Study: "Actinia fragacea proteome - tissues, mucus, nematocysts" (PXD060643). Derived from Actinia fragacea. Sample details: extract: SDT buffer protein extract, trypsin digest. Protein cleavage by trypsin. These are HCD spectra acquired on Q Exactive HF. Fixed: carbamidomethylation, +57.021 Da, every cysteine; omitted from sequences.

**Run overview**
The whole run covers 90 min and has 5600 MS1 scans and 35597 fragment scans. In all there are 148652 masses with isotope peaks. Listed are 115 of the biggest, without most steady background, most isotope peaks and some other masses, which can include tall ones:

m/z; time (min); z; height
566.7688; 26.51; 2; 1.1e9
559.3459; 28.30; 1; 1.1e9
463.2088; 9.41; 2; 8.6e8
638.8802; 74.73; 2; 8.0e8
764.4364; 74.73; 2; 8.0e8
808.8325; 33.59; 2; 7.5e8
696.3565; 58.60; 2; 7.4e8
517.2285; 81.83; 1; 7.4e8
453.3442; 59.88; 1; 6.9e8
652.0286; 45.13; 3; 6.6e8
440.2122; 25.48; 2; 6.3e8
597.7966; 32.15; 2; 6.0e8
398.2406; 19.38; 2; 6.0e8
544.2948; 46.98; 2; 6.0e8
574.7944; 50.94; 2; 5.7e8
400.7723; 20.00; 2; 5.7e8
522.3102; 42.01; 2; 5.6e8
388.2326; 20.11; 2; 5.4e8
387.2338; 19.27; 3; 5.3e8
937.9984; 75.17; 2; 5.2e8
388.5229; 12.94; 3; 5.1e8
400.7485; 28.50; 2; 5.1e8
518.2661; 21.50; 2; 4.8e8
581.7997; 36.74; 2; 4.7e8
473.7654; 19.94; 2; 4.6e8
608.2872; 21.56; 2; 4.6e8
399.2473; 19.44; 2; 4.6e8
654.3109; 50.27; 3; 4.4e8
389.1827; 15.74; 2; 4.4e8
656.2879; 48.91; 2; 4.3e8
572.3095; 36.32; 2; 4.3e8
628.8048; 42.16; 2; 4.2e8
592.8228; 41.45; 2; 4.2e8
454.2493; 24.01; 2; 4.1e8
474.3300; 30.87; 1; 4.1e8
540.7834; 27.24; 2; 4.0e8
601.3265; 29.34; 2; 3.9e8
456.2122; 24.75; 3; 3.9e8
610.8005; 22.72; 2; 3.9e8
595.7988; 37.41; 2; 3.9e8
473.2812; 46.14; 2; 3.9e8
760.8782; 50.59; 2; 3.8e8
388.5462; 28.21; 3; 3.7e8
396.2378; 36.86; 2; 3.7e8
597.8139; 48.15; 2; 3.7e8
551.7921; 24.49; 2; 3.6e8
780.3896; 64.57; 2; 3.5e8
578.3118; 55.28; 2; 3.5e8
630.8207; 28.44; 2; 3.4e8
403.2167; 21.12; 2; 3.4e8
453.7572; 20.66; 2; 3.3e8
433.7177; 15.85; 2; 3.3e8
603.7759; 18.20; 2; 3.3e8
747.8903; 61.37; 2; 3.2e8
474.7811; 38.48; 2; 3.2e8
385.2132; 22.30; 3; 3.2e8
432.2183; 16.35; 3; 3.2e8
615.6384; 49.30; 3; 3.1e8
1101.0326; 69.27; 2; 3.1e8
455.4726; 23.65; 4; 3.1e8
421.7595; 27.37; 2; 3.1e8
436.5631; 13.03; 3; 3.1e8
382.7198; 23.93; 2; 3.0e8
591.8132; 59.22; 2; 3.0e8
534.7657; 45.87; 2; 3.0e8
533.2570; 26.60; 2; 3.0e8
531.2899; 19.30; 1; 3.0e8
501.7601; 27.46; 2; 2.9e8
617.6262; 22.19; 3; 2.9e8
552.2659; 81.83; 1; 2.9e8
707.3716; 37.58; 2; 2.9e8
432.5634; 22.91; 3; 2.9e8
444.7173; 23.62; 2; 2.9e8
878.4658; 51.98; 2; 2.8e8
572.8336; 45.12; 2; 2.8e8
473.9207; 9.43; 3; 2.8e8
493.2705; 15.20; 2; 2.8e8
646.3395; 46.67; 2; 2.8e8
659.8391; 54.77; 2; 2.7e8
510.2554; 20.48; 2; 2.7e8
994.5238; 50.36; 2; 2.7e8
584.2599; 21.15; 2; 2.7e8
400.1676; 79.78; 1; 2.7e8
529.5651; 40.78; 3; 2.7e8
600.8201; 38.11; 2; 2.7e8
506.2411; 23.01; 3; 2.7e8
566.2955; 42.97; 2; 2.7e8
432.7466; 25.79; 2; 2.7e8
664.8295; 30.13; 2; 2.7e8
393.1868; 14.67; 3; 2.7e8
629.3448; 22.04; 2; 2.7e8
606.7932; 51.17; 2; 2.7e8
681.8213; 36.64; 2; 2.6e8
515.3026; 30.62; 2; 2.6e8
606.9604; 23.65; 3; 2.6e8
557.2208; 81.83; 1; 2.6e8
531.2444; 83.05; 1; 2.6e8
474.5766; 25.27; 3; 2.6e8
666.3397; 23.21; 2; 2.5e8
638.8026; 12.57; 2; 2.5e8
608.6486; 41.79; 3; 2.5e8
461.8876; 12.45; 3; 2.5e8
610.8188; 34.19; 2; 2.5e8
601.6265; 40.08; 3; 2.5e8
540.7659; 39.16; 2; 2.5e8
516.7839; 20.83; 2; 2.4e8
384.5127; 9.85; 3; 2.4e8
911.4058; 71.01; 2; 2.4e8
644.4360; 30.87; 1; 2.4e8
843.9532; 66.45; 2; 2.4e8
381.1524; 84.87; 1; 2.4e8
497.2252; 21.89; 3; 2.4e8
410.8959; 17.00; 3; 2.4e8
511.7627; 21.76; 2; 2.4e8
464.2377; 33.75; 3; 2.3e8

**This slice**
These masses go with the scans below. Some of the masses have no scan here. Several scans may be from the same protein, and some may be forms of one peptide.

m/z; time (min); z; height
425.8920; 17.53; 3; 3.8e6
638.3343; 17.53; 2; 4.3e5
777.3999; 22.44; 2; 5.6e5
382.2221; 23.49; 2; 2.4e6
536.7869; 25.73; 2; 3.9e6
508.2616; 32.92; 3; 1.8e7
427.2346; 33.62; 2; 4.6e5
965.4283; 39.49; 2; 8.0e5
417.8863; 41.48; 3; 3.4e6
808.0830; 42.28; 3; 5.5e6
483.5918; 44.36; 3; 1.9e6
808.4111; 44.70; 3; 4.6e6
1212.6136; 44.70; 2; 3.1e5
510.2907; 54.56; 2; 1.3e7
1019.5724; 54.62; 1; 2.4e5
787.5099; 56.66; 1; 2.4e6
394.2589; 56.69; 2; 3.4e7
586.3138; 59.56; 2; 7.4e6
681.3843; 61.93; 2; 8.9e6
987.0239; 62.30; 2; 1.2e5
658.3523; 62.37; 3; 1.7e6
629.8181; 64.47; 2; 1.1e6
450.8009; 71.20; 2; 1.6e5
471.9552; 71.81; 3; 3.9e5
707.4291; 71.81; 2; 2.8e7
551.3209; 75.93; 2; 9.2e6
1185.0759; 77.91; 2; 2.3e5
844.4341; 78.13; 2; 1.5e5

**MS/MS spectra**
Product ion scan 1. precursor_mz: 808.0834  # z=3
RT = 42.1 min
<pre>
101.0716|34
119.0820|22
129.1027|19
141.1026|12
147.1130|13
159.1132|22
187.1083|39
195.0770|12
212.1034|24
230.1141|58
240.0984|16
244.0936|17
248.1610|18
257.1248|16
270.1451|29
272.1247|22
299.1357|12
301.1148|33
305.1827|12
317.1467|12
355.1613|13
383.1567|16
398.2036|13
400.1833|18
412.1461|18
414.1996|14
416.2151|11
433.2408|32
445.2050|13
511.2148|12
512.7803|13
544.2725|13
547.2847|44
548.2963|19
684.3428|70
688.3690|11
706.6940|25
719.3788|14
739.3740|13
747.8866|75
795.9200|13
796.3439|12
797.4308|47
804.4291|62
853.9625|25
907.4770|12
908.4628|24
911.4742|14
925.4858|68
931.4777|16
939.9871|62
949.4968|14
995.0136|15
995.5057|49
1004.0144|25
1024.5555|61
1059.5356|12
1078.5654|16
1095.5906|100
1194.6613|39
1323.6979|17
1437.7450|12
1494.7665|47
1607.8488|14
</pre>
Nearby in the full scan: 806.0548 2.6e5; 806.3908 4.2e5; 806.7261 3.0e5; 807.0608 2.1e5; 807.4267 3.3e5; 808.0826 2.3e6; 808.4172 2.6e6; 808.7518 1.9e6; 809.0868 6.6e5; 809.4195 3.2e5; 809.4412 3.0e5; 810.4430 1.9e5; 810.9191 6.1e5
Explained peaks: 147.1130 -> y1, 248.1610 -> y2, 433.2408 -> y4, 547.2847 -> y5, 684.3428 -> y6, 797.4308 -> y7, 925.4858 -> y8, 1024.5555 -> y9, 512.7803 -> y9²⁺, 1095.5906 -> y10, 548.2963 -> y10²⁺, 1194.6613 -> y11, 1323.6979 -> y12, 1437.7450 -> y13, 719.3788 -> y13²⁺, 1494.7665 -> y14, 747.8866 -> y14²⁺, 1607.8488 -> y15, 804.4291 -> y15²⁺, 853.9625 -> y16²⁺, 911.4742 -> y17²⁺, 939.9871 -> y18²⁺, 1004.0144 -> y19²⁺, 187.1083 -> b2, 416.2151 -> b4, 544.2725 -> b5, 995.5057 -> b19²⁺, 129.1027 -> y1-H2O, 907.4770 -> y8-H2O, 908.4628 -> y8-NH3, 1078.5654 -> y10-NH3, 739.3740 -> y14-NH3²⁺, 795.9200 -> y15-NH3²⁺, 931.4777 -> y18-NH3²⁺, 995.0136 -> y19-H2O²⁺, 1059.5356 -> y20-NH3²⁺, 270.1451 -> b3-H2O, 398.2036 -> b4-H2O, 159.1132 -> a2, 212.1034 -> int. TQ-H2O, 230.1141 -> int. TQ, 244.0936 -> int. NE, 257.1248 -> int. QQ, 272.1247 -> int. GDV, 299.1357 -> int. STQ-H2O, 301.1148 -> int. QGD, 317.1467 -> int. STQ, 400.1833 -> int. QGDV, 414.1996 -> int. LGNE, 445.2050 -> int. STQQ, 101.0716 -> immonium Q
Plausible peptides:
1) VSTQQGDVLGNEVAVQLHNGQTK [secure, 99%]

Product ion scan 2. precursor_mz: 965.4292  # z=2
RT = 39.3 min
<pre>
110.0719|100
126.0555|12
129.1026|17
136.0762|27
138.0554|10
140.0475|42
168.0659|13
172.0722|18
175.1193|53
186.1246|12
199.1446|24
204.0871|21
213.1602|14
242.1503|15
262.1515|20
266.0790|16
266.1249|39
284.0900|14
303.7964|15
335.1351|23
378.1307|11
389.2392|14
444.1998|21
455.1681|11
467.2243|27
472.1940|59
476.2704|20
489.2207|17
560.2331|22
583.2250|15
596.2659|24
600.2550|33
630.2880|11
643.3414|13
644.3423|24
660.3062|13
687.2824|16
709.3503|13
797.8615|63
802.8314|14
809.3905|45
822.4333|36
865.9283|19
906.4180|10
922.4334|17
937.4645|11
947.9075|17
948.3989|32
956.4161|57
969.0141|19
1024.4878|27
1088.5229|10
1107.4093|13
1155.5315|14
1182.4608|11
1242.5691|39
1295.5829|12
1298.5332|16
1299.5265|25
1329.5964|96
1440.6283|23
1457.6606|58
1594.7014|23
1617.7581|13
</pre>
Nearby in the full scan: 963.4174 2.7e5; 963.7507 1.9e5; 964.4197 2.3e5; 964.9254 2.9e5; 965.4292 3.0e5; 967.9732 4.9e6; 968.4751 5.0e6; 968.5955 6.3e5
Explained peaks: 175.1193 -> y1, 467.2243 -> y3, 596.2659 -> y4, 709.3503 -> y5, 822.4333 -> y6, 937.4645 -> y7, 1024.4878 -> y8, 1155.5315 -> y9, 1242.5691 -> y10, 1329.5964 -> y11, 1457.6606 -> y12, 1594.7014 -> y13, 797.8615 -> y13²⁺, 172.0722 -> b2, 335.1351 -> b3, 472.1940 -> b4, 600.2550 -> b5, 687.2824 -> b6, 1107.4093 -> b10, 1440.6283 -> y12-NH3, 455.1681 -> b4-NH3, 583.2250 -> b5-NH3, 444.1998 -> a4, 956.4161 -> precursor-NH3²⁺, 266.1249 -> int. HQ, 110.0719 -> immonium H, 136.0762 -> immonium Y
Plausible peptides:
1) NGYHQSSMSN[+0.9840]IIEYER as its M+1 isotope [probable, 90%]

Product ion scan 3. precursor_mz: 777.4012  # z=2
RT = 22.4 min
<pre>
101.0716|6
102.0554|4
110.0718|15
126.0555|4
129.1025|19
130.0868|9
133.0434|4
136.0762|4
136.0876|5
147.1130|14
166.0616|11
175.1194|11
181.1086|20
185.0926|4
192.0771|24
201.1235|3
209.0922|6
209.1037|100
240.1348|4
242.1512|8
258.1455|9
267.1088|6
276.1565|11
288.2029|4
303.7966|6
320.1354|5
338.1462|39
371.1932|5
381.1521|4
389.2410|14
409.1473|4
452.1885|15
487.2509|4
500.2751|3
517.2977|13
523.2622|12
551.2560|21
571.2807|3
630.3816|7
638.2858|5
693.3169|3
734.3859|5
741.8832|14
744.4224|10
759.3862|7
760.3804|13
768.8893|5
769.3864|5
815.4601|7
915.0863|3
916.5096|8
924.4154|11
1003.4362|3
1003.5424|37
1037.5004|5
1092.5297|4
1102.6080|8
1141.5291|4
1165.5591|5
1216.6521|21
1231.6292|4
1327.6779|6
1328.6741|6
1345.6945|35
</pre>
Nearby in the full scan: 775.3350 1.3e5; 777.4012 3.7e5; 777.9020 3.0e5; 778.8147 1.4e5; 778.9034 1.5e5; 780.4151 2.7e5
Explained peaks: no ion series assigned
Plausible peptides: no reliable match

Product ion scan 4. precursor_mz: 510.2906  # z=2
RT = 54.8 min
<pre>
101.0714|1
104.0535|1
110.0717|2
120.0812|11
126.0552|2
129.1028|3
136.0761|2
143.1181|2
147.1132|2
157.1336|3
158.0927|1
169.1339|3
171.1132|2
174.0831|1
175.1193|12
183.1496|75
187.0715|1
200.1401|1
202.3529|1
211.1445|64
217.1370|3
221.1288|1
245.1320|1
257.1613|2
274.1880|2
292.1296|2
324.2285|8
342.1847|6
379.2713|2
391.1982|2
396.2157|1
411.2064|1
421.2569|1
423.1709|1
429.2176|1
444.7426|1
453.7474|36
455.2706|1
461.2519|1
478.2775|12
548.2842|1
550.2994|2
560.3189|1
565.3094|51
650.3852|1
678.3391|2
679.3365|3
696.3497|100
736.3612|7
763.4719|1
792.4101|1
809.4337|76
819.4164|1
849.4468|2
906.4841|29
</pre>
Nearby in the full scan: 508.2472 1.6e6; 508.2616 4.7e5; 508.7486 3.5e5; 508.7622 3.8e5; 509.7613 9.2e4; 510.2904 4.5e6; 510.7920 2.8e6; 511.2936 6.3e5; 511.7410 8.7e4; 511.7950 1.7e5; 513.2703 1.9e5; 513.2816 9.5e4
Explained peaks: 175.1193 -> y1, 274.1880 -> y2, 421.2569 -> y3, 478.2775 -> y4, 565.3094 -> y5, 696.3497 -> y6, 809.4337 -> y7, 906.4841 -> y8, 453.7474 -> y8²⁺, 211.1445 -> b2, 324.2285 -> b3, 455.2706 -> b4, 158.0927 -> y1-NH3, 257.1613 -> y2-NH3, 461.2519 -> y4-NH3, 548.2842 -> y5-NH3, 678.3391 -> y6-H2O, 792.4101 -> y7-NH3, 396.2157 -> y7-H2O²⁺, 444.7426 -> y8-H2O²⁺, 183.1496 -> a2, 217.1370 -> int. LM-CO, 245.1320 -> int. LM, 292.1296 -> int. SGF, 342.1847 -> int. PLM, 391.1982 -> int. SGFV, 423.1709 -> int. MSGF, 429.2176 -> int. PLMS, 104.0535 -> immonium M, 120.0812 -> immonium F
Plausible peptides:
1) LPLMSGFVR [secure, 99%]

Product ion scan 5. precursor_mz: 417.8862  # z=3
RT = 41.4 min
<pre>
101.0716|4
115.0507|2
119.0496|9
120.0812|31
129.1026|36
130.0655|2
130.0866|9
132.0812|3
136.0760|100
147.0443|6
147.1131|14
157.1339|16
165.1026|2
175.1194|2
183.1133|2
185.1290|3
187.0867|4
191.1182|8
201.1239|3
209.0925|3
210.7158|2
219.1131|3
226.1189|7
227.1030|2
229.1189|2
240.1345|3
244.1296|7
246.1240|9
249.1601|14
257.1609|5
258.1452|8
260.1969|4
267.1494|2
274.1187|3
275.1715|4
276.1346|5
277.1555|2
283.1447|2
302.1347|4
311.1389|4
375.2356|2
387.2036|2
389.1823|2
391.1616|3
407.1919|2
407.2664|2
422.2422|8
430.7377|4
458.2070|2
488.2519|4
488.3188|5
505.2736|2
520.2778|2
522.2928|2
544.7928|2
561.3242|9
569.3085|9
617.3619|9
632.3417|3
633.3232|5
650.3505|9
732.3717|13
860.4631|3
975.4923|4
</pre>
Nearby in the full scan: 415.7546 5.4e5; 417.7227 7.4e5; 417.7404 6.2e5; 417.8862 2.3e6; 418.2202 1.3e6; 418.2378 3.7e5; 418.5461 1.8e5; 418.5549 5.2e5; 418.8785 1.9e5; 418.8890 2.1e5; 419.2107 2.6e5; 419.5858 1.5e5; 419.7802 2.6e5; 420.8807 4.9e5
Explained peaks: 147.1131 -> y1, 275.1715 -> y2, 422.2422 -> y3, 569.3085 -> y4, 732.3717 -> y5, 860.4631 -> y6, 430.7377 -> y6²⁺, 975.4923 -> y7, 488.2519 -> y7²⁺, 544.7928 -> y8²⁺, 277.1555 -> b2, 520.2778 -> b4, 129.1026 -> y1-H2O, 130.0866 -> y1-NH3, 257.1609 -> y2-H2O, 258.1452 -> y2-NH3, 407.1919 -> b6-NH3²⁺, 249.1601 -> a2, 201.1239 -> int. LD-CO, 229.1189 -> int. LD, 244.1296 -> int. DK, 276.1346 -> int. FQ, 283.1447 -> int. YF-CO, 311.1389 -> int. YF, 458.2070 -> int. YFF, 101.0716 -> immonium Q, 120.0812 -> immonium F, 136.0760 -> immonium Y
Plausible peptides:
1) YLDKYFFQK [secure, 99%]

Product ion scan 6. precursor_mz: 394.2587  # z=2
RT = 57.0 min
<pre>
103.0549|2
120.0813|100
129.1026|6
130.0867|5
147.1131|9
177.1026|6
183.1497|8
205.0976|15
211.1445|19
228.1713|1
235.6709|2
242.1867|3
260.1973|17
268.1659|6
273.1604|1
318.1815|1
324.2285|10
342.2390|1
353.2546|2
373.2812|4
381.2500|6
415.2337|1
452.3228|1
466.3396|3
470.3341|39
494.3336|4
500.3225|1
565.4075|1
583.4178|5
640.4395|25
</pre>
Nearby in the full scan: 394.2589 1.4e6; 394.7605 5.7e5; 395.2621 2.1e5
Explained peaks: 147.1131 -> y1, 260.1973 -> y2, 373.2812 -> y3, 470.3341 -> y4, 235.6709 -> y4²⁺, 583.4178 -> y5, 640.4395 -> y6, 205.0976 -> b2, 318.1815 -> b3, 415.2337 -> b4, 129.1026 -> y1-H2O, 130.0867 -> y1-NH3, 242.1867 -> y2-H2O, 452.3228 -> y4-H2O, 177.1026 -> a2, 183.1497 -> int. LP-CO, 211.1445 -> int. LP, 268.1659 -> int. GLP, 324.2285 -> int. LPL, 381.2500 -> int. GLPL, 120.0813 -> immonium F
Plausible peptides:
1) FGLPLLK [secure, 99%]

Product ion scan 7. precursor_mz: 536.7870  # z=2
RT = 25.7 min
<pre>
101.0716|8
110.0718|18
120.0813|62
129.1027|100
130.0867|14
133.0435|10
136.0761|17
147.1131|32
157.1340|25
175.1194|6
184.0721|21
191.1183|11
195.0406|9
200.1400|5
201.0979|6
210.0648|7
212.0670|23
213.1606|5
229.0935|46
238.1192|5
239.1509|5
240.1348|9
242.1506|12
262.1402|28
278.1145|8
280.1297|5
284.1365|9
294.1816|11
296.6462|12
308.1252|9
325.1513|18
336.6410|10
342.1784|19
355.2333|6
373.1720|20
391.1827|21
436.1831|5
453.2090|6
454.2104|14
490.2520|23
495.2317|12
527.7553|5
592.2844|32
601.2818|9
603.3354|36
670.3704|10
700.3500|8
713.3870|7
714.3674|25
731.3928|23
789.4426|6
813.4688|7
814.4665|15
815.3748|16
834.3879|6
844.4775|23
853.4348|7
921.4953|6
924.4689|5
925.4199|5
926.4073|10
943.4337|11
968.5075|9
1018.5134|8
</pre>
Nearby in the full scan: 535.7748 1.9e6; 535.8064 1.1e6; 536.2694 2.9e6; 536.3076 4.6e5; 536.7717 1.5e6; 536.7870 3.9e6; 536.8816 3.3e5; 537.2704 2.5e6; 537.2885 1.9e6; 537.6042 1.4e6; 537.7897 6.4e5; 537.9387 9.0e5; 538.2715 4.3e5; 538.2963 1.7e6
Explained peaks: 147.1131 -> y1, 262.1402 -> y2, 391.1827 -> y3, 490.2520 -> y4, 603.3354 -> y5, 731.3928 -> y6, 844.4775 -> y7, 229.0935 -> b2, 342.1784 -> b3, 129.1027 -> y1-H2O, 130.0867 -> y1-NH3, 373.1720 -> y3-H2O, 713.3870 -> y6-H2O, 714.3674 -> y6-NH3, 212.0670 -> b2-NH3, 325.1513 -> b3-NH3, 453.2090 -> b4-NH3, 201.0979 -> a2, 355.2333 -> int. LQL, 101.0716 -> immonium Q
Plausible peptides:
1) NNLQLVEDK [secure, 99%]

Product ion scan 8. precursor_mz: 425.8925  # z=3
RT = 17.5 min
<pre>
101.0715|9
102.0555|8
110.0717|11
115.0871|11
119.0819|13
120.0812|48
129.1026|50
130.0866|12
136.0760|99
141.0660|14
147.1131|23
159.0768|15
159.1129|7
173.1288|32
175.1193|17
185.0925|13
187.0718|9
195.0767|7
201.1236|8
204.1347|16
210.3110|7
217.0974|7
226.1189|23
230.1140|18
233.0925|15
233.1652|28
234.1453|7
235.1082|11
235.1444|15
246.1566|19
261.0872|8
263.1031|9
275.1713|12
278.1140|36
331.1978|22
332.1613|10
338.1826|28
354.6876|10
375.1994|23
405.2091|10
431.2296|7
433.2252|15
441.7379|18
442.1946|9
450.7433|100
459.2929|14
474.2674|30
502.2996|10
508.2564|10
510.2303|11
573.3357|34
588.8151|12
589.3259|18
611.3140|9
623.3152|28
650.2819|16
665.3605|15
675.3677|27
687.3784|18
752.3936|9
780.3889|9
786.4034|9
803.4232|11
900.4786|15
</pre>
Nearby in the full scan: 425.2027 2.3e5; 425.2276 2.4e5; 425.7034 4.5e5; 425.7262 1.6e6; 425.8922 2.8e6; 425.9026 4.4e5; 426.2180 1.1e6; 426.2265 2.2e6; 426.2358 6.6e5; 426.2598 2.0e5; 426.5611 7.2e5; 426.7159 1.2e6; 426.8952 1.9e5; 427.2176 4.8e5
Explained peaks: 147.1131 -> y1, 234.1453 -> y2, 331.1978 -> y3, 459.2929 -> y4, 675.3677 -> y6, 803.4232 -> y7, 900.4786 -> y8, 450.7433 -> y8²⁺, 508.2564 -> y9²⁺, 129.1026 -> y1-H2O, 130.0866 -> y1-NH3, 786.4034 -> y7-NH3, 441.7379 -> y8-H2O²⁺, 233.1652 -> a2, 442.1946 -> int. DPQT, 101.0715 -> immonium Q, 120.0812 -> immonium F
Plausible peptides:
1) IFDPQTDKPSK [secure, 99%]

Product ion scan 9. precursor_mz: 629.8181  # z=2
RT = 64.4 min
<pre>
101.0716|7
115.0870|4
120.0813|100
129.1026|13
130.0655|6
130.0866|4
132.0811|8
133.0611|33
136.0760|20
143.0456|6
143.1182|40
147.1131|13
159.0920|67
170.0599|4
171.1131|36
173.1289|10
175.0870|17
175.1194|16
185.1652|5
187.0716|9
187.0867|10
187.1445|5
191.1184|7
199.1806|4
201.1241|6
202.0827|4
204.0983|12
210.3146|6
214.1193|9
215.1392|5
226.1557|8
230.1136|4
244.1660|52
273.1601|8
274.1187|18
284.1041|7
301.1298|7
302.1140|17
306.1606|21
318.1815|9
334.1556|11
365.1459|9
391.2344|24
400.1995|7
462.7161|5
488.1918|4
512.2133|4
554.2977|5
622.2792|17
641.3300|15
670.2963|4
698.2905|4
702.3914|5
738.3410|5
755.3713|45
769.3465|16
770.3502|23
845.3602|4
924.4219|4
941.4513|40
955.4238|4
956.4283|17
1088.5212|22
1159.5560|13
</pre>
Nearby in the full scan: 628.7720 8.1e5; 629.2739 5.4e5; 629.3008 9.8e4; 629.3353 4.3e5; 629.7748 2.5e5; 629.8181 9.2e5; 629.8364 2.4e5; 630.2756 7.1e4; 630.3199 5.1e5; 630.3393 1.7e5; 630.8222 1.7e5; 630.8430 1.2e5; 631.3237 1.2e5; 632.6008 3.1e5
Explained peaks: 147.1131 -> y1, 244.1660 -> y2, 391.2344 -> y3, 554.2977 -> y4, 641.3300 -> y5, 755.3713 -> y6, 941.4513 -> y7, 1088.5212 -> y8, 1159.5560 -> y9, 171.1131 -> b2, 318.1815 -> b3, 129.1026 -> y1-H2O, 130.0866 -> y1-NH3, 226.1557 -> y2-H2O, 738.3410 -> y6-NH3, 924.4219 -> y7-NH3, 462.7161 -> y7-NH3²⁺, 143.1182 -> a2, 202.0827 -> int. NS, 301.1298 -> int. WN, 306.1606 -> int. FW-CO, 334.1556 -> int. FW, 365.1459 -> int. NSY, 512.2133 -> int. NSYF, 120.0813 -> immonium F, 136.0760 -> immonium Y, 159.0920 -> immonium W
Plausible peptides:
1) VAFWNSYFPK [secure, 99%]

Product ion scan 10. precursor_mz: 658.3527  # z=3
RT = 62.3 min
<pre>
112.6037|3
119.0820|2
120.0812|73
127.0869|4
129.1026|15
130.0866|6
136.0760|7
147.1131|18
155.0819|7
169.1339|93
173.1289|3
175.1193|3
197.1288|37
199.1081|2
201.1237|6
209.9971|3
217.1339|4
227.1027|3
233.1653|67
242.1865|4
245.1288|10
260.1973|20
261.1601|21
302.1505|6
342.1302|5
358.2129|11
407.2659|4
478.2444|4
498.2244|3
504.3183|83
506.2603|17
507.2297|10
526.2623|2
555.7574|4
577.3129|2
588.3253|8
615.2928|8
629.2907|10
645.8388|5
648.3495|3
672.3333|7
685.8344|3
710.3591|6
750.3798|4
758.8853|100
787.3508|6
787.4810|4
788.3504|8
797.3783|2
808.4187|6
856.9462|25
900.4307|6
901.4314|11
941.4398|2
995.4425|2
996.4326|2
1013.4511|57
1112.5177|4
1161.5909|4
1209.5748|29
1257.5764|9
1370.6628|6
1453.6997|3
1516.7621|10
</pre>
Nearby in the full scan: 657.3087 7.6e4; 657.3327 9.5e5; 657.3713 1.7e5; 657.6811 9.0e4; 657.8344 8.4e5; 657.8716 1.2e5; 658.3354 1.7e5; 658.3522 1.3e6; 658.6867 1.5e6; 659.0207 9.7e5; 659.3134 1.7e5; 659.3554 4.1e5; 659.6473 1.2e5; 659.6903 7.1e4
Explained peaks: 147.1131 -> y1, 260.1973 -> y2, 407.2659 -> y3, 504.3183 -> y4, 588.3253 -> y10²⁺, 645.8388 -> y11²⁺, 710.3591 -> y12²⁺, 1516.7621 -> y13, 758.8853 -> y13²⁺, 808.4187 -> y14²⁺, 856.9462 -> y15²⁺, 261.1601 -> b2, 358.2129 -> b3, 129.1026 -> y1-H2O, 130.0866 -> y1-NH3, 242.1865 -> y2-H2O, 750.3798 -> y13-NH3²⁺, 233.1653 -> a2, 169.1339 -> int. PV-CO, 197.1288 -> int. PV, 199.1081 -> int. PE-CO, 217.1339 -> int. PF-CO, 227.1027 -> int. PE, 245.1288 -> int. PF, 342.1302 -> int. PED, 120.0812 -> immonium F
Plausible peptides:
1) FLPVPEDGRIETDPFLK [secure, 99%]

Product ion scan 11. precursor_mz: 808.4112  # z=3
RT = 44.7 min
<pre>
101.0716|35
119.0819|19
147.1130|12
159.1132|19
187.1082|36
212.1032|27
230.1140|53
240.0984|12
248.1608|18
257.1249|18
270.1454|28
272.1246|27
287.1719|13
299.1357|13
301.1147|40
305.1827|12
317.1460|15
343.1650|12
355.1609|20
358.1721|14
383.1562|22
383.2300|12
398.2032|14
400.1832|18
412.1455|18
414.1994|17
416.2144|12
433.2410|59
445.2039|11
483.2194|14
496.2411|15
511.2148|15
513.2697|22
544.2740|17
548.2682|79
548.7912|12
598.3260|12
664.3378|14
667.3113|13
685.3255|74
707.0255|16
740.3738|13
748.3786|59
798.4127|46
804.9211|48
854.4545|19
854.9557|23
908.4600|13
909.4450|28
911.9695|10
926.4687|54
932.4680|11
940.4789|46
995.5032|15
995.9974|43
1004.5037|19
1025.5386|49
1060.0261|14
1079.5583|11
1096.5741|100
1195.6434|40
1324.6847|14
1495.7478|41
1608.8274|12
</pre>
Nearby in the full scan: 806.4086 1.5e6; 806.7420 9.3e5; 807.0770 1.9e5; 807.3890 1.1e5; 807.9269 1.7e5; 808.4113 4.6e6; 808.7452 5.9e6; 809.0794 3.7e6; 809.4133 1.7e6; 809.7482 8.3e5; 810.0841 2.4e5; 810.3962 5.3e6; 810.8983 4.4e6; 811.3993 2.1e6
Relative to scan 1, this peptide measures about 0.98 Da heavier. Shared peaks include scan 1's b2, b4, b5, y1, y2 and y4. Moved by the same mass, divided by the ion's charge: that scan's b19²⁺ to 995.9974, y5 to 548.2682, y6 to 685.3255, y7 to 798.4127, y8 to 926.4687.
Explained peaks: 147.1130 -> y1, 248.1608 -> y2, 433.2410 -> y4, 548.2682 -> y5, 685.3255 -> y6, 343.1650 -> y6²⁺, 798.4127 -> y7, 926.4687 -> y8, 1025.5386 -> y9, 513.2697 -> y9²⁺, 1096.5741 -> y10, 548.7912 -> y10²⁺, 1195.6434 -> y11, 598.3260 -> y11²⁺, 1324.6847 -> y12, 1495.7478 -> y14, 748.3786 -> y14²⁺, 1608.8274 -> y15, 804.9211 -> y15²⁺, 854.4545 -> y16²⁺, 911.9695 -> y17²⁺, 940.4789 -> y18²⁺, 1004.5037 -> y19²⁺, 187.1082 -> b2, 416.2144 -> b4, 544.2740 -> b5, 995.9974 -> b19²⁺, 667.3113 -> y6-H2O, 908.4600 -> y8-H2O, 909.4450 -> y8-NH3, 1079.5583 -> y10-NH3, 995.5032 -> y19-H2O²⁺, 1060.0261 -> y20-NH3²⁺, 270.1454 -> b3-H2O, 398.2032 -> b4-H2O, 159.1132 -> a2, 212.1032 -> int. TQ-H2O, 230.1140 -> int. TQ, 257.1249 -> int. QQ, 272.1246 -> int. GDV, 299.1357 -> int. STQ-H2O, 301.1147 -> int. QGD, 317.1460 -> int. STQ, 358.1721 -> int. TQQ, 400.1832 -> int. QGDV, 414.1994 -> int. LGNE, 445.2039 -> int. STQQ, 101.0716 -> immonium Q, 854.9557 -> y16²⁺+i
Plausible peptides:
1) VSTQQGDVLGNEVAVQLHN[+0.9840]GQTK [secure, 98%]

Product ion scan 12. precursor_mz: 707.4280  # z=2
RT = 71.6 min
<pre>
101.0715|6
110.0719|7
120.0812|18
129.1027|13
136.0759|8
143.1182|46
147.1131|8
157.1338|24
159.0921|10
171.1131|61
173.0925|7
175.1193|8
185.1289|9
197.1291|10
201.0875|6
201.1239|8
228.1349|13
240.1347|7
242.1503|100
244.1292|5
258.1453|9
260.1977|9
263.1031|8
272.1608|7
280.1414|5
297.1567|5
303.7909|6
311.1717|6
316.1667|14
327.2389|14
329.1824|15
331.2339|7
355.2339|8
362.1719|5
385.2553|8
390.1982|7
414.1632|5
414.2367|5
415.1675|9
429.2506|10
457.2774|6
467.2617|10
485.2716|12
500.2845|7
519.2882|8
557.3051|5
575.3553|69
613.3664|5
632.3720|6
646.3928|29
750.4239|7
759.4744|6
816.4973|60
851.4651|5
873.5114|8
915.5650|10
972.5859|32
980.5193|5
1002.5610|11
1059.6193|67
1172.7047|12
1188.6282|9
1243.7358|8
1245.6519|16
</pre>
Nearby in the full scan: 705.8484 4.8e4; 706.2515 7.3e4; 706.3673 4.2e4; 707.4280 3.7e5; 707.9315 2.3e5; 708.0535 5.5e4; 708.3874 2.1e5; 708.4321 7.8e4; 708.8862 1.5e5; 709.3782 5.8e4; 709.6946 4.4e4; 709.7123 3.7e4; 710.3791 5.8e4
Explained peaks: 147.1131 -> y1, 260.1977 -> y2, 331.2339 -> y3, 575.3553 -> y5, 646.3928 -> y6, 759.4744 -> y7, 816.4973 -> y8, 915.5650 -> y9, 972.5859 -> y10, 1059.6193 -> y11, 1172.7047 -> y12, 1243.7358 -> y13, 171.1131 -> b2, 242.1503 -> b3, 355.2339 -> b4, 129.1027 -> y1-H2O, 613.3664 -> y13-H2O²⁺, 143.1182 -> a2, 327.2389 -> a4, 157.1338 -> int. IA-CO, 185.1289 -> int. IA, 201.1239 -> int. IS, 240.1347 -> int. ISG-H2O, 244.1292 -> int. SGV, 258.1453 -> int. ISG, 272.1608 -> int. AIS, 316.1667 -> int. APF, 329.1824 -> int. AISG, 429.2506 -> int. LAPF, 120.0812 -> immonium F
Plausible peptides:
1) GIAISGVGLAPFALK [secure, 99%]

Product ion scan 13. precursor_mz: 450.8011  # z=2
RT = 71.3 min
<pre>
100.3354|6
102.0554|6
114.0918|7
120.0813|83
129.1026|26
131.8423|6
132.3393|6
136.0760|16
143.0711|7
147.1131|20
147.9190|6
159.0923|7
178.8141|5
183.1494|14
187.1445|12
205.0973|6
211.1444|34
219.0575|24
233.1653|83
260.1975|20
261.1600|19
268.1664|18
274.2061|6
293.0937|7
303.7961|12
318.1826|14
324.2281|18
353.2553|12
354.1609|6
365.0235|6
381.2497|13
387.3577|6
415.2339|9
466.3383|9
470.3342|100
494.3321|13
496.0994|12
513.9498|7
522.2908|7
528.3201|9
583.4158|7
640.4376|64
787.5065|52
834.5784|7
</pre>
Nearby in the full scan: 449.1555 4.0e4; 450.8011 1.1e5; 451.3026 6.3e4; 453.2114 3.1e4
Compared with scan 6, the neutral mass is about 113.08 Da heavier. Recurring here: that scan's y1, y2, y4, y5 and y6. Moved by the same mass: that scan's b2 to 318.1826 (b3 here), b4 to 528.3201 (b5 here).
Explained peaks: 147.1131 -> y1, 260.1975 -> y2, 470.3342 -> y4, 583.4158 -> y5, 640.4376 -> y6, 787.5065 -> y7, 261.1600 -> b2, 318.1826 -> b3, 528.3201 -> b5, 129.1026 -> y1-H2O, 233.1653 -> a2, 183.1494 -> int. LP-CO, 205.0973 -> int. FG, 211.1444 -> int. LP, 268.1664 -> int. GLP, 324.2281 -> int. LPL, 381.2497 -> int. GLPL, 415.2339 -> int. FGLP, 120.0813 -> immonium F
Plausible peptides:
1) IFGLPLLK [secure, 99%]

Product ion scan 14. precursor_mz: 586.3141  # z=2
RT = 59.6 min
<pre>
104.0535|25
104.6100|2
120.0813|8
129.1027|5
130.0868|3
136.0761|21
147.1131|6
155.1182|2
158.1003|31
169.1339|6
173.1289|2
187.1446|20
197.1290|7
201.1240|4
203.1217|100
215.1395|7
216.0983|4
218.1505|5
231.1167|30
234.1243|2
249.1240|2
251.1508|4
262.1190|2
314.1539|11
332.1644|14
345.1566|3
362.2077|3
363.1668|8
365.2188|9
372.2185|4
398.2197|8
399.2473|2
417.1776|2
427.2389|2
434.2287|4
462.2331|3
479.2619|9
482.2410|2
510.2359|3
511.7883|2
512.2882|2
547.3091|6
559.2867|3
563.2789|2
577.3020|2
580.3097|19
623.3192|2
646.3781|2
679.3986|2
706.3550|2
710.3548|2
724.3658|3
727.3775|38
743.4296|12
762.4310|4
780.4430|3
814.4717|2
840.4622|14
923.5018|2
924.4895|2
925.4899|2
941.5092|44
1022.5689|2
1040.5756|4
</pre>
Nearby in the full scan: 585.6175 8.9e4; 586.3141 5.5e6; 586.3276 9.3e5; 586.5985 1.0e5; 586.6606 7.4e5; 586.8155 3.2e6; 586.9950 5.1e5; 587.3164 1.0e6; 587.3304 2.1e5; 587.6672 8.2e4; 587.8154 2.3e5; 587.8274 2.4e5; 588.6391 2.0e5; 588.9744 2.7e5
Explained peaks: 147.1131 -> y1, 218.1505 -> y2, 365.2188 -> y3, 479.2619 -> y4, 580.3097 -> y5, 727.3775 -> y6, 840.4622 -> y7, 941.5092 -> y8, 1040.5756 -> y9, 231.1167 -> b2, 332.1644 -> b3, 129.1027 -> y1-H2O, 130.0868 -> y1-NH3, 201.1240 -> y2-NH3, 462.2331 -> y4-NH3, 563.2789 -> y5-NH3, 710.3548 -> y6-NH3, 923.5018 -> y8-H2O, 924.4895 -> y8-NH3, 1022.5689 -> y9-H2O, 511.7883 -> y9-H2O²⁺, 314.1539 -> b3-H2O, 427.2389 -> b4-H2O, 203.1217 -> a2, 577.3020 -> precursor-H2O²⁺, 187.1446 -> int. TL-CO, 197.1290 -> int. TL-H2O, 215.1395 -> int. TL, 216.0983 -> int. TN, 234.1243 -> int. NF-CO, 249.1240 -> int. FT, 262.1190 -> int. NF, 345.1566 -> int. FTN-H2O, 362.2077 -> int. TLF, 363.1668 -> int. FTN, 510.2359 -> int. FTNF, 104.0535 -> immonium M, 120.0813 -> immonium F, 512.2882 -> y9-H2O²⁺+i, 925.4899 -> y8-NH3+i
Plausible peptides:
1) MVTLFTNFAK [secure, 99%]
Likely also present: IHFPLATYAPVISAEK, charge 3, m/z 586.33; its peaks: 251.1508 -> b2, 398.2197 -> b3, 434.2287 -> y4, 547.3091 -> y5, 646.3781 -> y6, 743.4296 -> y7, 780.4430 -> b7, 814.4717 -> y8

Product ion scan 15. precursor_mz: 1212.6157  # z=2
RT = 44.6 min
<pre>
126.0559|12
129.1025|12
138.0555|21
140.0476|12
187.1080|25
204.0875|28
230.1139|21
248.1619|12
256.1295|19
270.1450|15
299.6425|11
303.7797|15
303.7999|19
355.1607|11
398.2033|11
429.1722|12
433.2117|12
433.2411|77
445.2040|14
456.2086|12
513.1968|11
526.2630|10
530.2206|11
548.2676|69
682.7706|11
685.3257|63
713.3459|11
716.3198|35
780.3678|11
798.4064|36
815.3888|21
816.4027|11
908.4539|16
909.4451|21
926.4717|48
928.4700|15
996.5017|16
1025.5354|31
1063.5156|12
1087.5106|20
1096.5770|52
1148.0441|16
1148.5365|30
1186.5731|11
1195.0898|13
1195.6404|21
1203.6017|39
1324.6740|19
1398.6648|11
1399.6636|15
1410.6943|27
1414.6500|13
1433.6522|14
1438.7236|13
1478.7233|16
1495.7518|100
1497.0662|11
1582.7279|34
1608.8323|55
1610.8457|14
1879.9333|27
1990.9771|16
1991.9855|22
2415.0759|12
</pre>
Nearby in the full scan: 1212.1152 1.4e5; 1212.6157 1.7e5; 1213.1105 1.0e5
Explained peaks: 248.1619 -> y2, 433.2411 -> y4, 548.2676 -> y5, 685.3257 -> y6, 798.4064 -> y7, 926.4717 -> y8, 1025.5354 -> y9, 1096.5770 -> y10, 1195.6404 -> y11, 1324.6740 -> y12, 1438.7236 -> y13, 1495.7518 -> y14, 1608.8323 -> y15, 1879.9333 -> y18, 187.1080 -> b2, 716.3198 -> b7, 815.3888 -> b8, 928.4700 -> b9, 1398.6648 -> b14, 1990.9771 -> b19, 129.1025 -> y1-H2O, 908.4539 -> y8-H2O, 909.4451 -> y8-NH3, 1478.7233 -> y14-NH3, 270.1450 -> b3-H2O, 398.2033 -> b4-H2O, 526.2630 -> b5-H2O, 1203.6017 -> precursor-NH3²⁺, 230.1139 -> int. TQ, 429.1722 -> int. QQGD, 445.2040 -> int. STQQ, 1399.6636 -> b14+i, 1991.9855 -> b19+i
Plausible peptides:
1) VSTQQGDVLGNEVAVQLHN[+0.9840]GQTK as its M+1 isotope [probable, 85%]

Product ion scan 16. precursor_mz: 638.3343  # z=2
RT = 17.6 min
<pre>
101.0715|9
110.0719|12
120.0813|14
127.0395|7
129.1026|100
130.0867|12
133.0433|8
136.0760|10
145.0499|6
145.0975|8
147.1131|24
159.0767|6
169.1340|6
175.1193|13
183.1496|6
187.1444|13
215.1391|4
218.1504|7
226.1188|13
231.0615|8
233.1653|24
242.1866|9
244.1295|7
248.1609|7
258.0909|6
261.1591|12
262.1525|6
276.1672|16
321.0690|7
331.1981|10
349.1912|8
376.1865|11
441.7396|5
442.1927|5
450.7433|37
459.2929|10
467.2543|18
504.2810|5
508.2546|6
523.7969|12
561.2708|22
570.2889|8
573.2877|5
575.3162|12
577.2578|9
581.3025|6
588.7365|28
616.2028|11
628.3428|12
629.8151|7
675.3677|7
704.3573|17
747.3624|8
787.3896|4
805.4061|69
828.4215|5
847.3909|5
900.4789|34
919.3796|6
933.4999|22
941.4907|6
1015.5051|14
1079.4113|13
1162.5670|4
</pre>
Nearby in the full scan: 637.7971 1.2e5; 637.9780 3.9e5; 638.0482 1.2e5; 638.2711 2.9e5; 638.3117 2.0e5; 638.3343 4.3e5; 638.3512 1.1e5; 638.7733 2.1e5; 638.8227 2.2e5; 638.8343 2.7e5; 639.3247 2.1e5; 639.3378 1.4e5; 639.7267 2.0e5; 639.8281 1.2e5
Same neutral mass as scan 8, in a different charge state and at about the same time. Recurring here: that scan's y1, y3, y4, y6, y8, y8²⁺ and y9²⁺.
Explained peaks: 147.1131 -> y1, 331.1981 -> y3, 459.2929 -> y4, 675.3677 -> y6, 900.4789 -> y8, 450.7433 -> y8²⁺, 1015.5051 -> y9, 508.2546 -> y9²⁺, 1162.5670 -> y10, 261.1591 -> b2, 376.1865 -> b3, 129.1026 -> y1-H2O, 130.0867 -> y1-NH3, 441.7396 -> y8-H2O²⁺, 233.1653 -> a2, 629.8151 -> precursor-NH3²⁺, 442.1927 -> int. DPQT, 570.2889 -> int. PQTDK, 101.0715 -> immonium Q, 120.0813 -> immonium F
Plausible peptides:
1) IFDPQTDKPSK [secure, 99%]

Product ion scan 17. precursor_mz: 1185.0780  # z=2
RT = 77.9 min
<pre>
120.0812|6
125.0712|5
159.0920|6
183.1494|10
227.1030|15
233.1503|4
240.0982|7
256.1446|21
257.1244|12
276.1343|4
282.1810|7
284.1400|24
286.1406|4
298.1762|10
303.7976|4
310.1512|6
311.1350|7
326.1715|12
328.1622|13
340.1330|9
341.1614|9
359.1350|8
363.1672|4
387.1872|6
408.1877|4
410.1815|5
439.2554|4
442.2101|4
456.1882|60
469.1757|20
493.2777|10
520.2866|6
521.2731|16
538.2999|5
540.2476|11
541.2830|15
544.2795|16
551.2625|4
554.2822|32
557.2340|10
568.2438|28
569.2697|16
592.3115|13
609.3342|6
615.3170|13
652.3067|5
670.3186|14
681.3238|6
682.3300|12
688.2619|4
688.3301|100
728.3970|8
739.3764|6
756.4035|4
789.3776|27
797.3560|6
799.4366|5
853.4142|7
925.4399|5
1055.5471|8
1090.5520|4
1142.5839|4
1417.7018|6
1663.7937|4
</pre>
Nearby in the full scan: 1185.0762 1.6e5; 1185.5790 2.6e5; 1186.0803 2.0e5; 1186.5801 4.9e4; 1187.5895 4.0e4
Explained peaks: 233.1503 -> y2, 688.3301 -> y6, 789.3776 -> y7, 257.1244 -> b2, 328.1622 -> b3, 538.2999 -> b5, 609.3342 -> b6, 756.4035 -> b7, 1055.5471 -> b10, 1142.5839 -> b11, 1417.7018 -> b13, 387.1872 -> y4-H2O, 670.3186 -> y6-H2O, 240.0982 -> b2-NH3, 310.1512 -> b3-H2O, 311.1350 -> b3-NH3, 408.1877 -> b4-NH3, 520.2866 -> b5-H2O, 521.2731 -> b5-NH3, 592.3115 -> b6-NH3, 739.3764 -> b7-NH3, 853.4142 -> b8-H2O, 925.4399 -> b9-NH3, 1663.7937 -> b15-H2O, 256.1446 -> int. PW-CO, 276.1343 -> int. FQ, 282.1810 -> int. API, 284.1400 -> int. PW, 286.1406 -> int. GDL, 341.1614 -> int. PWG, 359.1350 -> int. WGD, 363.1672 -> int. SFQ, 442.2101 -> int. TPWG, 456.1882 -> int. PWGD, 540.2476 -> int. FQYT, 544.2795 -> int. PIAFD, 569.2697 -> int. PWGDL, 615.3170 -> int. PIAFDA, 120.0812 -> immonium F, 159.0920 -> immonium W
Plausible peptides:
1) QQAPIAFDALSFQYTPWGDLT [secure, 99%]

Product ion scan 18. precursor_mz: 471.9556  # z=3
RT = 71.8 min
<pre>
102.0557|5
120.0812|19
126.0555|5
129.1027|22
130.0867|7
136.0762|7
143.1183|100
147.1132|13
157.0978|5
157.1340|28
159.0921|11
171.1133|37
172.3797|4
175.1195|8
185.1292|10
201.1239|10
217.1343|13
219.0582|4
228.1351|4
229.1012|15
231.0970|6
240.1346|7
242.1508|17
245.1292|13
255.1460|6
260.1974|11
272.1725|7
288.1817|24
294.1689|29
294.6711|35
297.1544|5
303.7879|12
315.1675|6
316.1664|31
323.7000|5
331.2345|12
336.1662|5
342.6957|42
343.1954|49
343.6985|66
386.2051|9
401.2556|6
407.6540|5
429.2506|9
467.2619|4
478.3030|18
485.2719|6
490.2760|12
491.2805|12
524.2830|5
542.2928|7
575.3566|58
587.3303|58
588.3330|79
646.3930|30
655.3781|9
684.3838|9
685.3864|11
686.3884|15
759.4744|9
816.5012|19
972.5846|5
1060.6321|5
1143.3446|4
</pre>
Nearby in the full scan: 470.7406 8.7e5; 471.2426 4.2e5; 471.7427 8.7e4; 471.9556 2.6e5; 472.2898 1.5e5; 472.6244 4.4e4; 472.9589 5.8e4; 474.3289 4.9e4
The same neutral mass as scan 12, in a different charge state and at about the same time. The peaks in common include scan 12's y1, y2, y3, y5, y6, y7, y8 and y10.
Explained peaks: 147.1132 -> y1, 260.1974 -> y2, 331.2345 -> y3, 478.3030 -> y4, 575.3566 -> y5, 288.1817 -> y5²⁺, 646.3930 -> y6, 323.7000 -> y6²⁺, 759.4744 -> y7, 816.5012 -> y8, 972.5846 -> y10, 171.1133 -> b2, 242.1508 -> b3, 655.3781 -> b8, 129.1027 -> y1-H2O, 130.0867 -> y1-NH3, 143.1183 -> a2, 316.1664 -> int. APF, 429.2506 -> int. LAPF, 120.0812 -> immonium F
Plausible peptides:
1) GIAISGVGLAPFALK [secure, 99%]

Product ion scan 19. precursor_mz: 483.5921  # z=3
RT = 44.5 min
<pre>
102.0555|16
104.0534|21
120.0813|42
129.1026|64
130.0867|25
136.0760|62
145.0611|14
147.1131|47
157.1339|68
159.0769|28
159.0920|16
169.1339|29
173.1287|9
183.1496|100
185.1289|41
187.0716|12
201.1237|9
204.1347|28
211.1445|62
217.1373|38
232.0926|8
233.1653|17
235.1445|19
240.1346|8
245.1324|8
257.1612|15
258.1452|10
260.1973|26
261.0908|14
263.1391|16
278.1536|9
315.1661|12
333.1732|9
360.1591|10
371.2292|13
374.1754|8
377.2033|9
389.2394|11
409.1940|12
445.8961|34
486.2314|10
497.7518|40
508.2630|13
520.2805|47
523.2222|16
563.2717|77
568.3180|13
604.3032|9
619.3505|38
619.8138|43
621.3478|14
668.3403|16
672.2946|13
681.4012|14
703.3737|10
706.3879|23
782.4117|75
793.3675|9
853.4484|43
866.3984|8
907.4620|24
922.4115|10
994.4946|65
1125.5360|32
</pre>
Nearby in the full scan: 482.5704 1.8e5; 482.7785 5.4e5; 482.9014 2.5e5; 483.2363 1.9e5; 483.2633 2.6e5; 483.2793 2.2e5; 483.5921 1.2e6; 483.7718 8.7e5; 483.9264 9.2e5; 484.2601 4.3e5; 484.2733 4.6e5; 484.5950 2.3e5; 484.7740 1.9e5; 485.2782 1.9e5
Compared with scan 4, the neutral mass is about 429.19 Da heavier. Recurring here: that scan's b2. Shifted by that mass: scan 4's y1 to 604.3032 (y5 here), y2 to 703.3737 (y6 here), y4 to 907.4620 (y8 here), y5 to 994.4946 (y9 here), y6 to 1125.5360 (y10 here).
Explained peaks: 147.1131 -> y1, 204.1347 -> y2, 333.1732 -> y3, 604.3032 -> y5, 703.3737 -> y6, 907.4620 -> y8, 994.4946 -> y9, 497.7518 -> y9²⁺, 1125.5360 -> y10, 563.2717 -> y10²⁺, 619.8138 -> y11²⁺, 668.3403 -> y12²⁺, 445.8961 -> y12³⁺, 211.1445 -> b2, 129.1026 -> y1-H2O, 130.0867 -> y1-NH3, 315.1661 -> y3-H2O, 183.1496 -> a2, 102.0555 -> immonium E, 104.0534 -> immonium M, 120.0813 -> immonium F
Plausible peptides:
1) LPLMSGFVRDEGK [secure, 99%]

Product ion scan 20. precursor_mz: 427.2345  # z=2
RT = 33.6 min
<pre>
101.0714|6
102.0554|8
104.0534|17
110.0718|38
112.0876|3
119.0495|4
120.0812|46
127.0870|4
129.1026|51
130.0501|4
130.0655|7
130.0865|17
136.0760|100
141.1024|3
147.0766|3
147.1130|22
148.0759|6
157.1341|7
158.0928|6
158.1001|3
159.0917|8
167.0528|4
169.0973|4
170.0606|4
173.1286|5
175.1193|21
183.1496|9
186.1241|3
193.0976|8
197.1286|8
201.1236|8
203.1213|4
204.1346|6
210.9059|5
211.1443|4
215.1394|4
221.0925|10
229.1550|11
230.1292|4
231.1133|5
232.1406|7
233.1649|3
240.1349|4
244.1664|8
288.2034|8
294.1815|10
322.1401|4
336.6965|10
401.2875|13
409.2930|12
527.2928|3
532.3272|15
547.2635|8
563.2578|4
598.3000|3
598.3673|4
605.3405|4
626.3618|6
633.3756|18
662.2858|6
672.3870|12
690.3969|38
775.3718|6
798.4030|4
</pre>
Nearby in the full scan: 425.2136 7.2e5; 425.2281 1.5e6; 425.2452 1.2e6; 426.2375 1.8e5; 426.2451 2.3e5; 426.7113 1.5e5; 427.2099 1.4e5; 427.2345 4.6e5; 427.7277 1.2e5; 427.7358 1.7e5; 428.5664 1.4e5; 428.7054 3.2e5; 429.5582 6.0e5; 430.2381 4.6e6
Explained peaks: 175.1193 -> y1, 288.2034 -> y2, 401.2875 -> y3, 532.3272 -> y4, 633.3756 -> y5, 690.3969 -> y6, 221.0925 -> b2, 322.1401 -> b3, 158.0928 -> y1-NH3, 672.3870 -> y6-H2O, 336.6965 -> y6-H2O²⁺, 193.0976 -> a2, 104.0534 -> immonium M, 112.0876 -> immonium R-NH3, 136.0760 -> immonium Y
Plausible peptides:
1) YGTMLLR [secure, 99%]

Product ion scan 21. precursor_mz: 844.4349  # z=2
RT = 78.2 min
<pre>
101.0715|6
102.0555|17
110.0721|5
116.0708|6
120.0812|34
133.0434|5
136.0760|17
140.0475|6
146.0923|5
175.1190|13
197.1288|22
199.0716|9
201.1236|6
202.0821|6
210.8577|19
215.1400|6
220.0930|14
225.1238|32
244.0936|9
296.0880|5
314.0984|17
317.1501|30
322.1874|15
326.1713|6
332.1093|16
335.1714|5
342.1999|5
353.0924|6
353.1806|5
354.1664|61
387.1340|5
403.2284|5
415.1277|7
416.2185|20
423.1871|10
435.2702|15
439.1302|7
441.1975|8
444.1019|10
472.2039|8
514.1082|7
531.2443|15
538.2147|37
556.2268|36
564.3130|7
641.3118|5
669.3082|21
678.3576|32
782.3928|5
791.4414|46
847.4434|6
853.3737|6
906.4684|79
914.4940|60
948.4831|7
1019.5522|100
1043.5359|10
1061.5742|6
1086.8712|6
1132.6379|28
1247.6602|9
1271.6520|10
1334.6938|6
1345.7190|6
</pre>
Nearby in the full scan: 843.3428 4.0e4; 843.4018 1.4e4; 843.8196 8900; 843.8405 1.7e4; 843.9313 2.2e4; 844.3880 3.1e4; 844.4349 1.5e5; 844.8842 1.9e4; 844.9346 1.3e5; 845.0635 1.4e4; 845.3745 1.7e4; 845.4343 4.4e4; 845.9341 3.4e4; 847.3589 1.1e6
Explained peaks: 175.1190 -> y1, 322.1874 -> y2, 435.2702 -> y3, 564.3130 -> y4, 678.3576 -> y5, 791.4414 -> y6, 906.4684 -> y7, 1019.5522 -> y8, 1132.6379 -> y9, 1247.6602 -> y10, 1334.6938 -> y11, 225.1238 -> b2, 354.1664 -> b3, 441.1975 -> b4, 556.2268 -> b5, 669.3082 -> b6, 782.3928 -> b7, 423.1871 -> b4-H2O, 538.2147 -> b5-H2O, 197.1288 -> a2, 326.1713 -> a3, 641.3118 -> a6, 244.0936 -> int. NE, 314.0984 -> int. ESD-H2O, 332.1093 -> int. ESD, 342.1999 -> int. DIL, 472.2039 -> int. DINE, 101.0715 -> immonium Q, 102.0555 -> immonium E, 120.0812 -> immonium F
Plausible peptides:
1) [-17.0265]-QIESDILDINEIFR [secure, 99%]

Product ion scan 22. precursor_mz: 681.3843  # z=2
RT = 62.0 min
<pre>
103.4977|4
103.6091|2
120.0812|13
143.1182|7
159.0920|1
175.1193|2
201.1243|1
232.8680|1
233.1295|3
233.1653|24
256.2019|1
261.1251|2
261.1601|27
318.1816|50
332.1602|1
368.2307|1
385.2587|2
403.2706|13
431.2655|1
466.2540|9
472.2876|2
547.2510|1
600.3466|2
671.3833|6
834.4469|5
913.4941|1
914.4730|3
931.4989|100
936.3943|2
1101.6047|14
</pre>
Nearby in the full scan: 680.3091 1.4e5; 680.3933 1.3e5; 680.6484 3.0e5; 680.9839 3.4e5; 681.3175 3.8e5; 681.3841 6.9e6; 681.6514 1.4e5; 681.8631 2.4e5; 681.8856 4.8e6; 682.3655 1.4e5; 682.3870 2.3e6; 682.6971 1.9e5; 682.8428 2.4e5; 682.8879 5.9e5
Explained peaks: 175.1193 -> y1, 385.2587 -> y3, 472.2876 -> y4, 600.3466 -> y5, 671.3833 -> y6, 834.4469 -> y7, 931.4989 -> y8, 466.2540 -> y8²⁺, 1101.6047 -> y10, 261.1601 -> b2, 318.1816 -> b3, 431.2655 -> b4, 368.2307 -> y3-NH3, 913.4941 -> y8-H2O, 914.4730 -> y8-NH3, 233.1653 -> a2, 403.2706 -> a4, 233.1295 -> int. PY-CO, 261.1251 -> int. PY, 332.1602 -> int. PYA, 547.2510 -> int. PYAQS, 120.0812 -> immonium F
Plausible peptides:
1) FLGIPYAQSPIR [secure, 99%]

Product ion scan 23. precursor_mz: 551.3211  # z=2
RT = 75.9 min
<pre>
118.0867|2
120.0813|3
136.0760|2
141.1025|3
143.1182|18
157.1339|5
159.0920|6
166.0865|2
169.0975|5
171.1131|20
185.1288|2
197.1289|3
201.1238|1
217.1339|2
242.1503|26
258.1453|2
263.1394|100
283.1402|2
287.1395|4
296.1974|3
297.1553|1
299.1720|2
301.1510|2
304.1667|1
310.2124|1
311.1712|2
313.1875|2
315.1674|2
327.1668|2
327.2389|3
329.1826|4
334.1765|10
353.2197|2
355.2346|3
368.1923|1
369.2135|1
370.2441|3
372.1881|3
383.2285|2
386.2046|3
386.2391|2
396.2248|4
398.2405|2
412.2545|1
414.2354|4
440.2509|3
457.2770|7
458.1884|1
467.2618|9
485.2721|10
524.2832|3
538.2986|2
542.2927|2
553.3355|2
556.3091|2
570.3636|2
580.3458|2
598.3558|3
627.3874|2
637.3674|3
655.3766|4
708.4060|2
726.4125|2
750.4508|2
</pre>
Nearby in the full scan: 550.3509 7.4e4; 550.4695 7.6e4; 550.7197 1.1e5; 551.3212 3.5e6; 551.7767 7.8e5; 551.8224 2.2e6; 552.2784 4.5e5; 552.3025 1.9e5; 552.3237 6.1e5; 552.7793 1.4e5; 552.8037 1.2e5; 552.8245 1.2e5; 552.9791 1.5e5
Compared with scan 12, the neutral mass is about 312.21 Da lighter. Shared peaks include scan 12's b2, b3 and b4. Moved by the same mass: scan 12's y5 to 263.1394 (y2 here), y6 to 334.1765 (y3 here).
Explained peaks: 166.0865 -> y1, 263.1394 -> y2, 334.1765 -> y3, 171.1131 -> b2, 242.1503 -> b3, 355.2346 -> b4, 598.3558 -> b7, 655.3766 -> b8, 580.3458 -> b7-H2O, 637.3674 -> b8-H2O, 750.4508 -> b9-H2O, 143.1182 -> a2, 327.2389 -> a4, 570.3636 -> a7, 627.3874 -> a8, 141.1025 -> int. AP-CO, 157.1339 -> int. IA-CO, 169.0975 -> int. AP, 185.1288 -> int. IA, 201.1238 -> int. IS, 258.1453 -> int. ISG, 301.1510 -> int. SGVG, 329.1826 -> int. AISG, 120.0813 -> immonium F
Plausible peptides:
1) GIAISGVGLAPF [secure, 99%]

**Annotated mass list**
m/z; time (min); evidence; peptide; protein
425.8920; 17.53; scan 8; IFDPQTDKPSK; Actin-related protein 2/3 complex subunit 3 (A0A6P8J1X6)
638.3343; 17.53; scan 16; IFDPQTDKPSK; Actin-related protein 2/3 complex subunit 3 (A0A6P8J1X6)
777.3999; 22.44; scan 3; not assigned; -
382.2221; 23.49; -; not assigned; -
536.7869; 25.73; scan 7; NNLQLVEDK; Small glutamine-rich tetratricopeptide repeat-containing protein alpha-like (A0A6P8J2Y9)
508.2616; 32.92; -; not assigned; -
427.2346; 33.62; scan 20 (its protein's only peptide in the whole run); YGTMLLR; Uncharacterized protein LOC116302187 (A0A6P8IKF7) (rests on one peptide)
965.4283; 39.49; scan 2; NGYHQSSMSN[+0.9840]IIEYER as its M+1 isotope; Cholinesterase 2-like (A0A6P8HBK9)
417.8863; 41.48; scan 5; YLDKYFFQK; Cholinesterase 2-like (A0A6P8HBK9)
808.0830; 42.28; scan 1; VSTQQGDVLGNEVAVQLHNGQTK; Cholinesterase 2-like (A0A6P8HBK9)
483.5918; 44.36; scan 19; LPLMSGFVRDEGK; Cholinesterase 2-like (A0A6P8HBK9)
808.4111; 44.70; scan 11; VSTQQGDVLGNEVAVQLHN[+0.9840]GQTK; Cholinesterase 2-like (A0A6P8HBK9)
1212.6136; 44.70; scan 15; VSTQQGDVLGNEVAVQLHN[+0.9840]GQTK as its M+1 isotope; Cholinesterase 2-like (A0A6P8HBK9)
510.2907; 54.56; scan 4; LPLMSGFVR; Cholinesterase 2-like (A0A6P8HBK9)
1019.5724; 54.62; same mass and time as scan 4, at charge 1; LPLMSGFVR; Cholinesterase 2-like (A0A6P8HBK9)
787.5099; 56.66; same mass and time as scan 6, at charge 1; FGLPLLK; Cholinesterase 2-like (A0A6P8HBK9)
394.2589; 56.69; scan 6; FGLPLLK; Cholinesterase 2-like (A0A6P8HBK9)
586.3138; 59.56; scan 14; MVTLFTNFAK; a variant or close relative of Cholinesterase 2-like (A0A6P8HBK9)
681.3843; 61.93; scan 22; FLGIPYAQSPIR; Cholinesterase 2-like (A0A6P8HBK9)
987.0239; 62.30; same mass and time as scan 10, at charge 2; FLPVPEDGRIETDPFLK; Glycolipid transfer protein-like (A0A6P8IWT3)
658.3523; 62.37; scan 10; FLPVPEDGRIETDPFLK; Glycolipid transfer protein-like (A0A6P8IWT3)
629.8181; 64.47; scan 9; VAFWNSYFPK; Cholinesterase 2-like (A0A6P8HBK9)
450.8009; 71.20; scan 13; IFGLPLLK; Cholinesterase 2-like (A0A6P8HBK9)
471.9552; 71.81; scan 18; GIAISGVGLAPFALK; Cholinesterase 2-like (A0A6P8HBK9)
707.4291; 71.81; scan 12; GIAISGVGLAPFALK; Cholinesterase 2-like (A0A6P8HBK9)
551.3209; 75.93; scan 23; GIAISGVGLAPF; Cholinesterase 2-like (A0A6P8HBK9)
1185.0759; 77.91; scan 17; QQAPIAFDALSFQYTPWGDLT; Cholinesterase 2-like (A0A6P8HBK9)
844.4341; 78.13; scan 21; [-17.0265]-QIESDILDINEIFR; Syntaxin-7-like (A0A6P8HWI9)

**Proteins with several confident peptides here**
- Scans 1, 2, 4, 5, 6, 9, 11, 12, 13, 14, 15, 17, 18, 19, 22 and 23: 13 peptides of Cholinesterase 2-like (LOC116287340, A0A6P8HBK9, Actinia tenebrosa) or of its close relatives.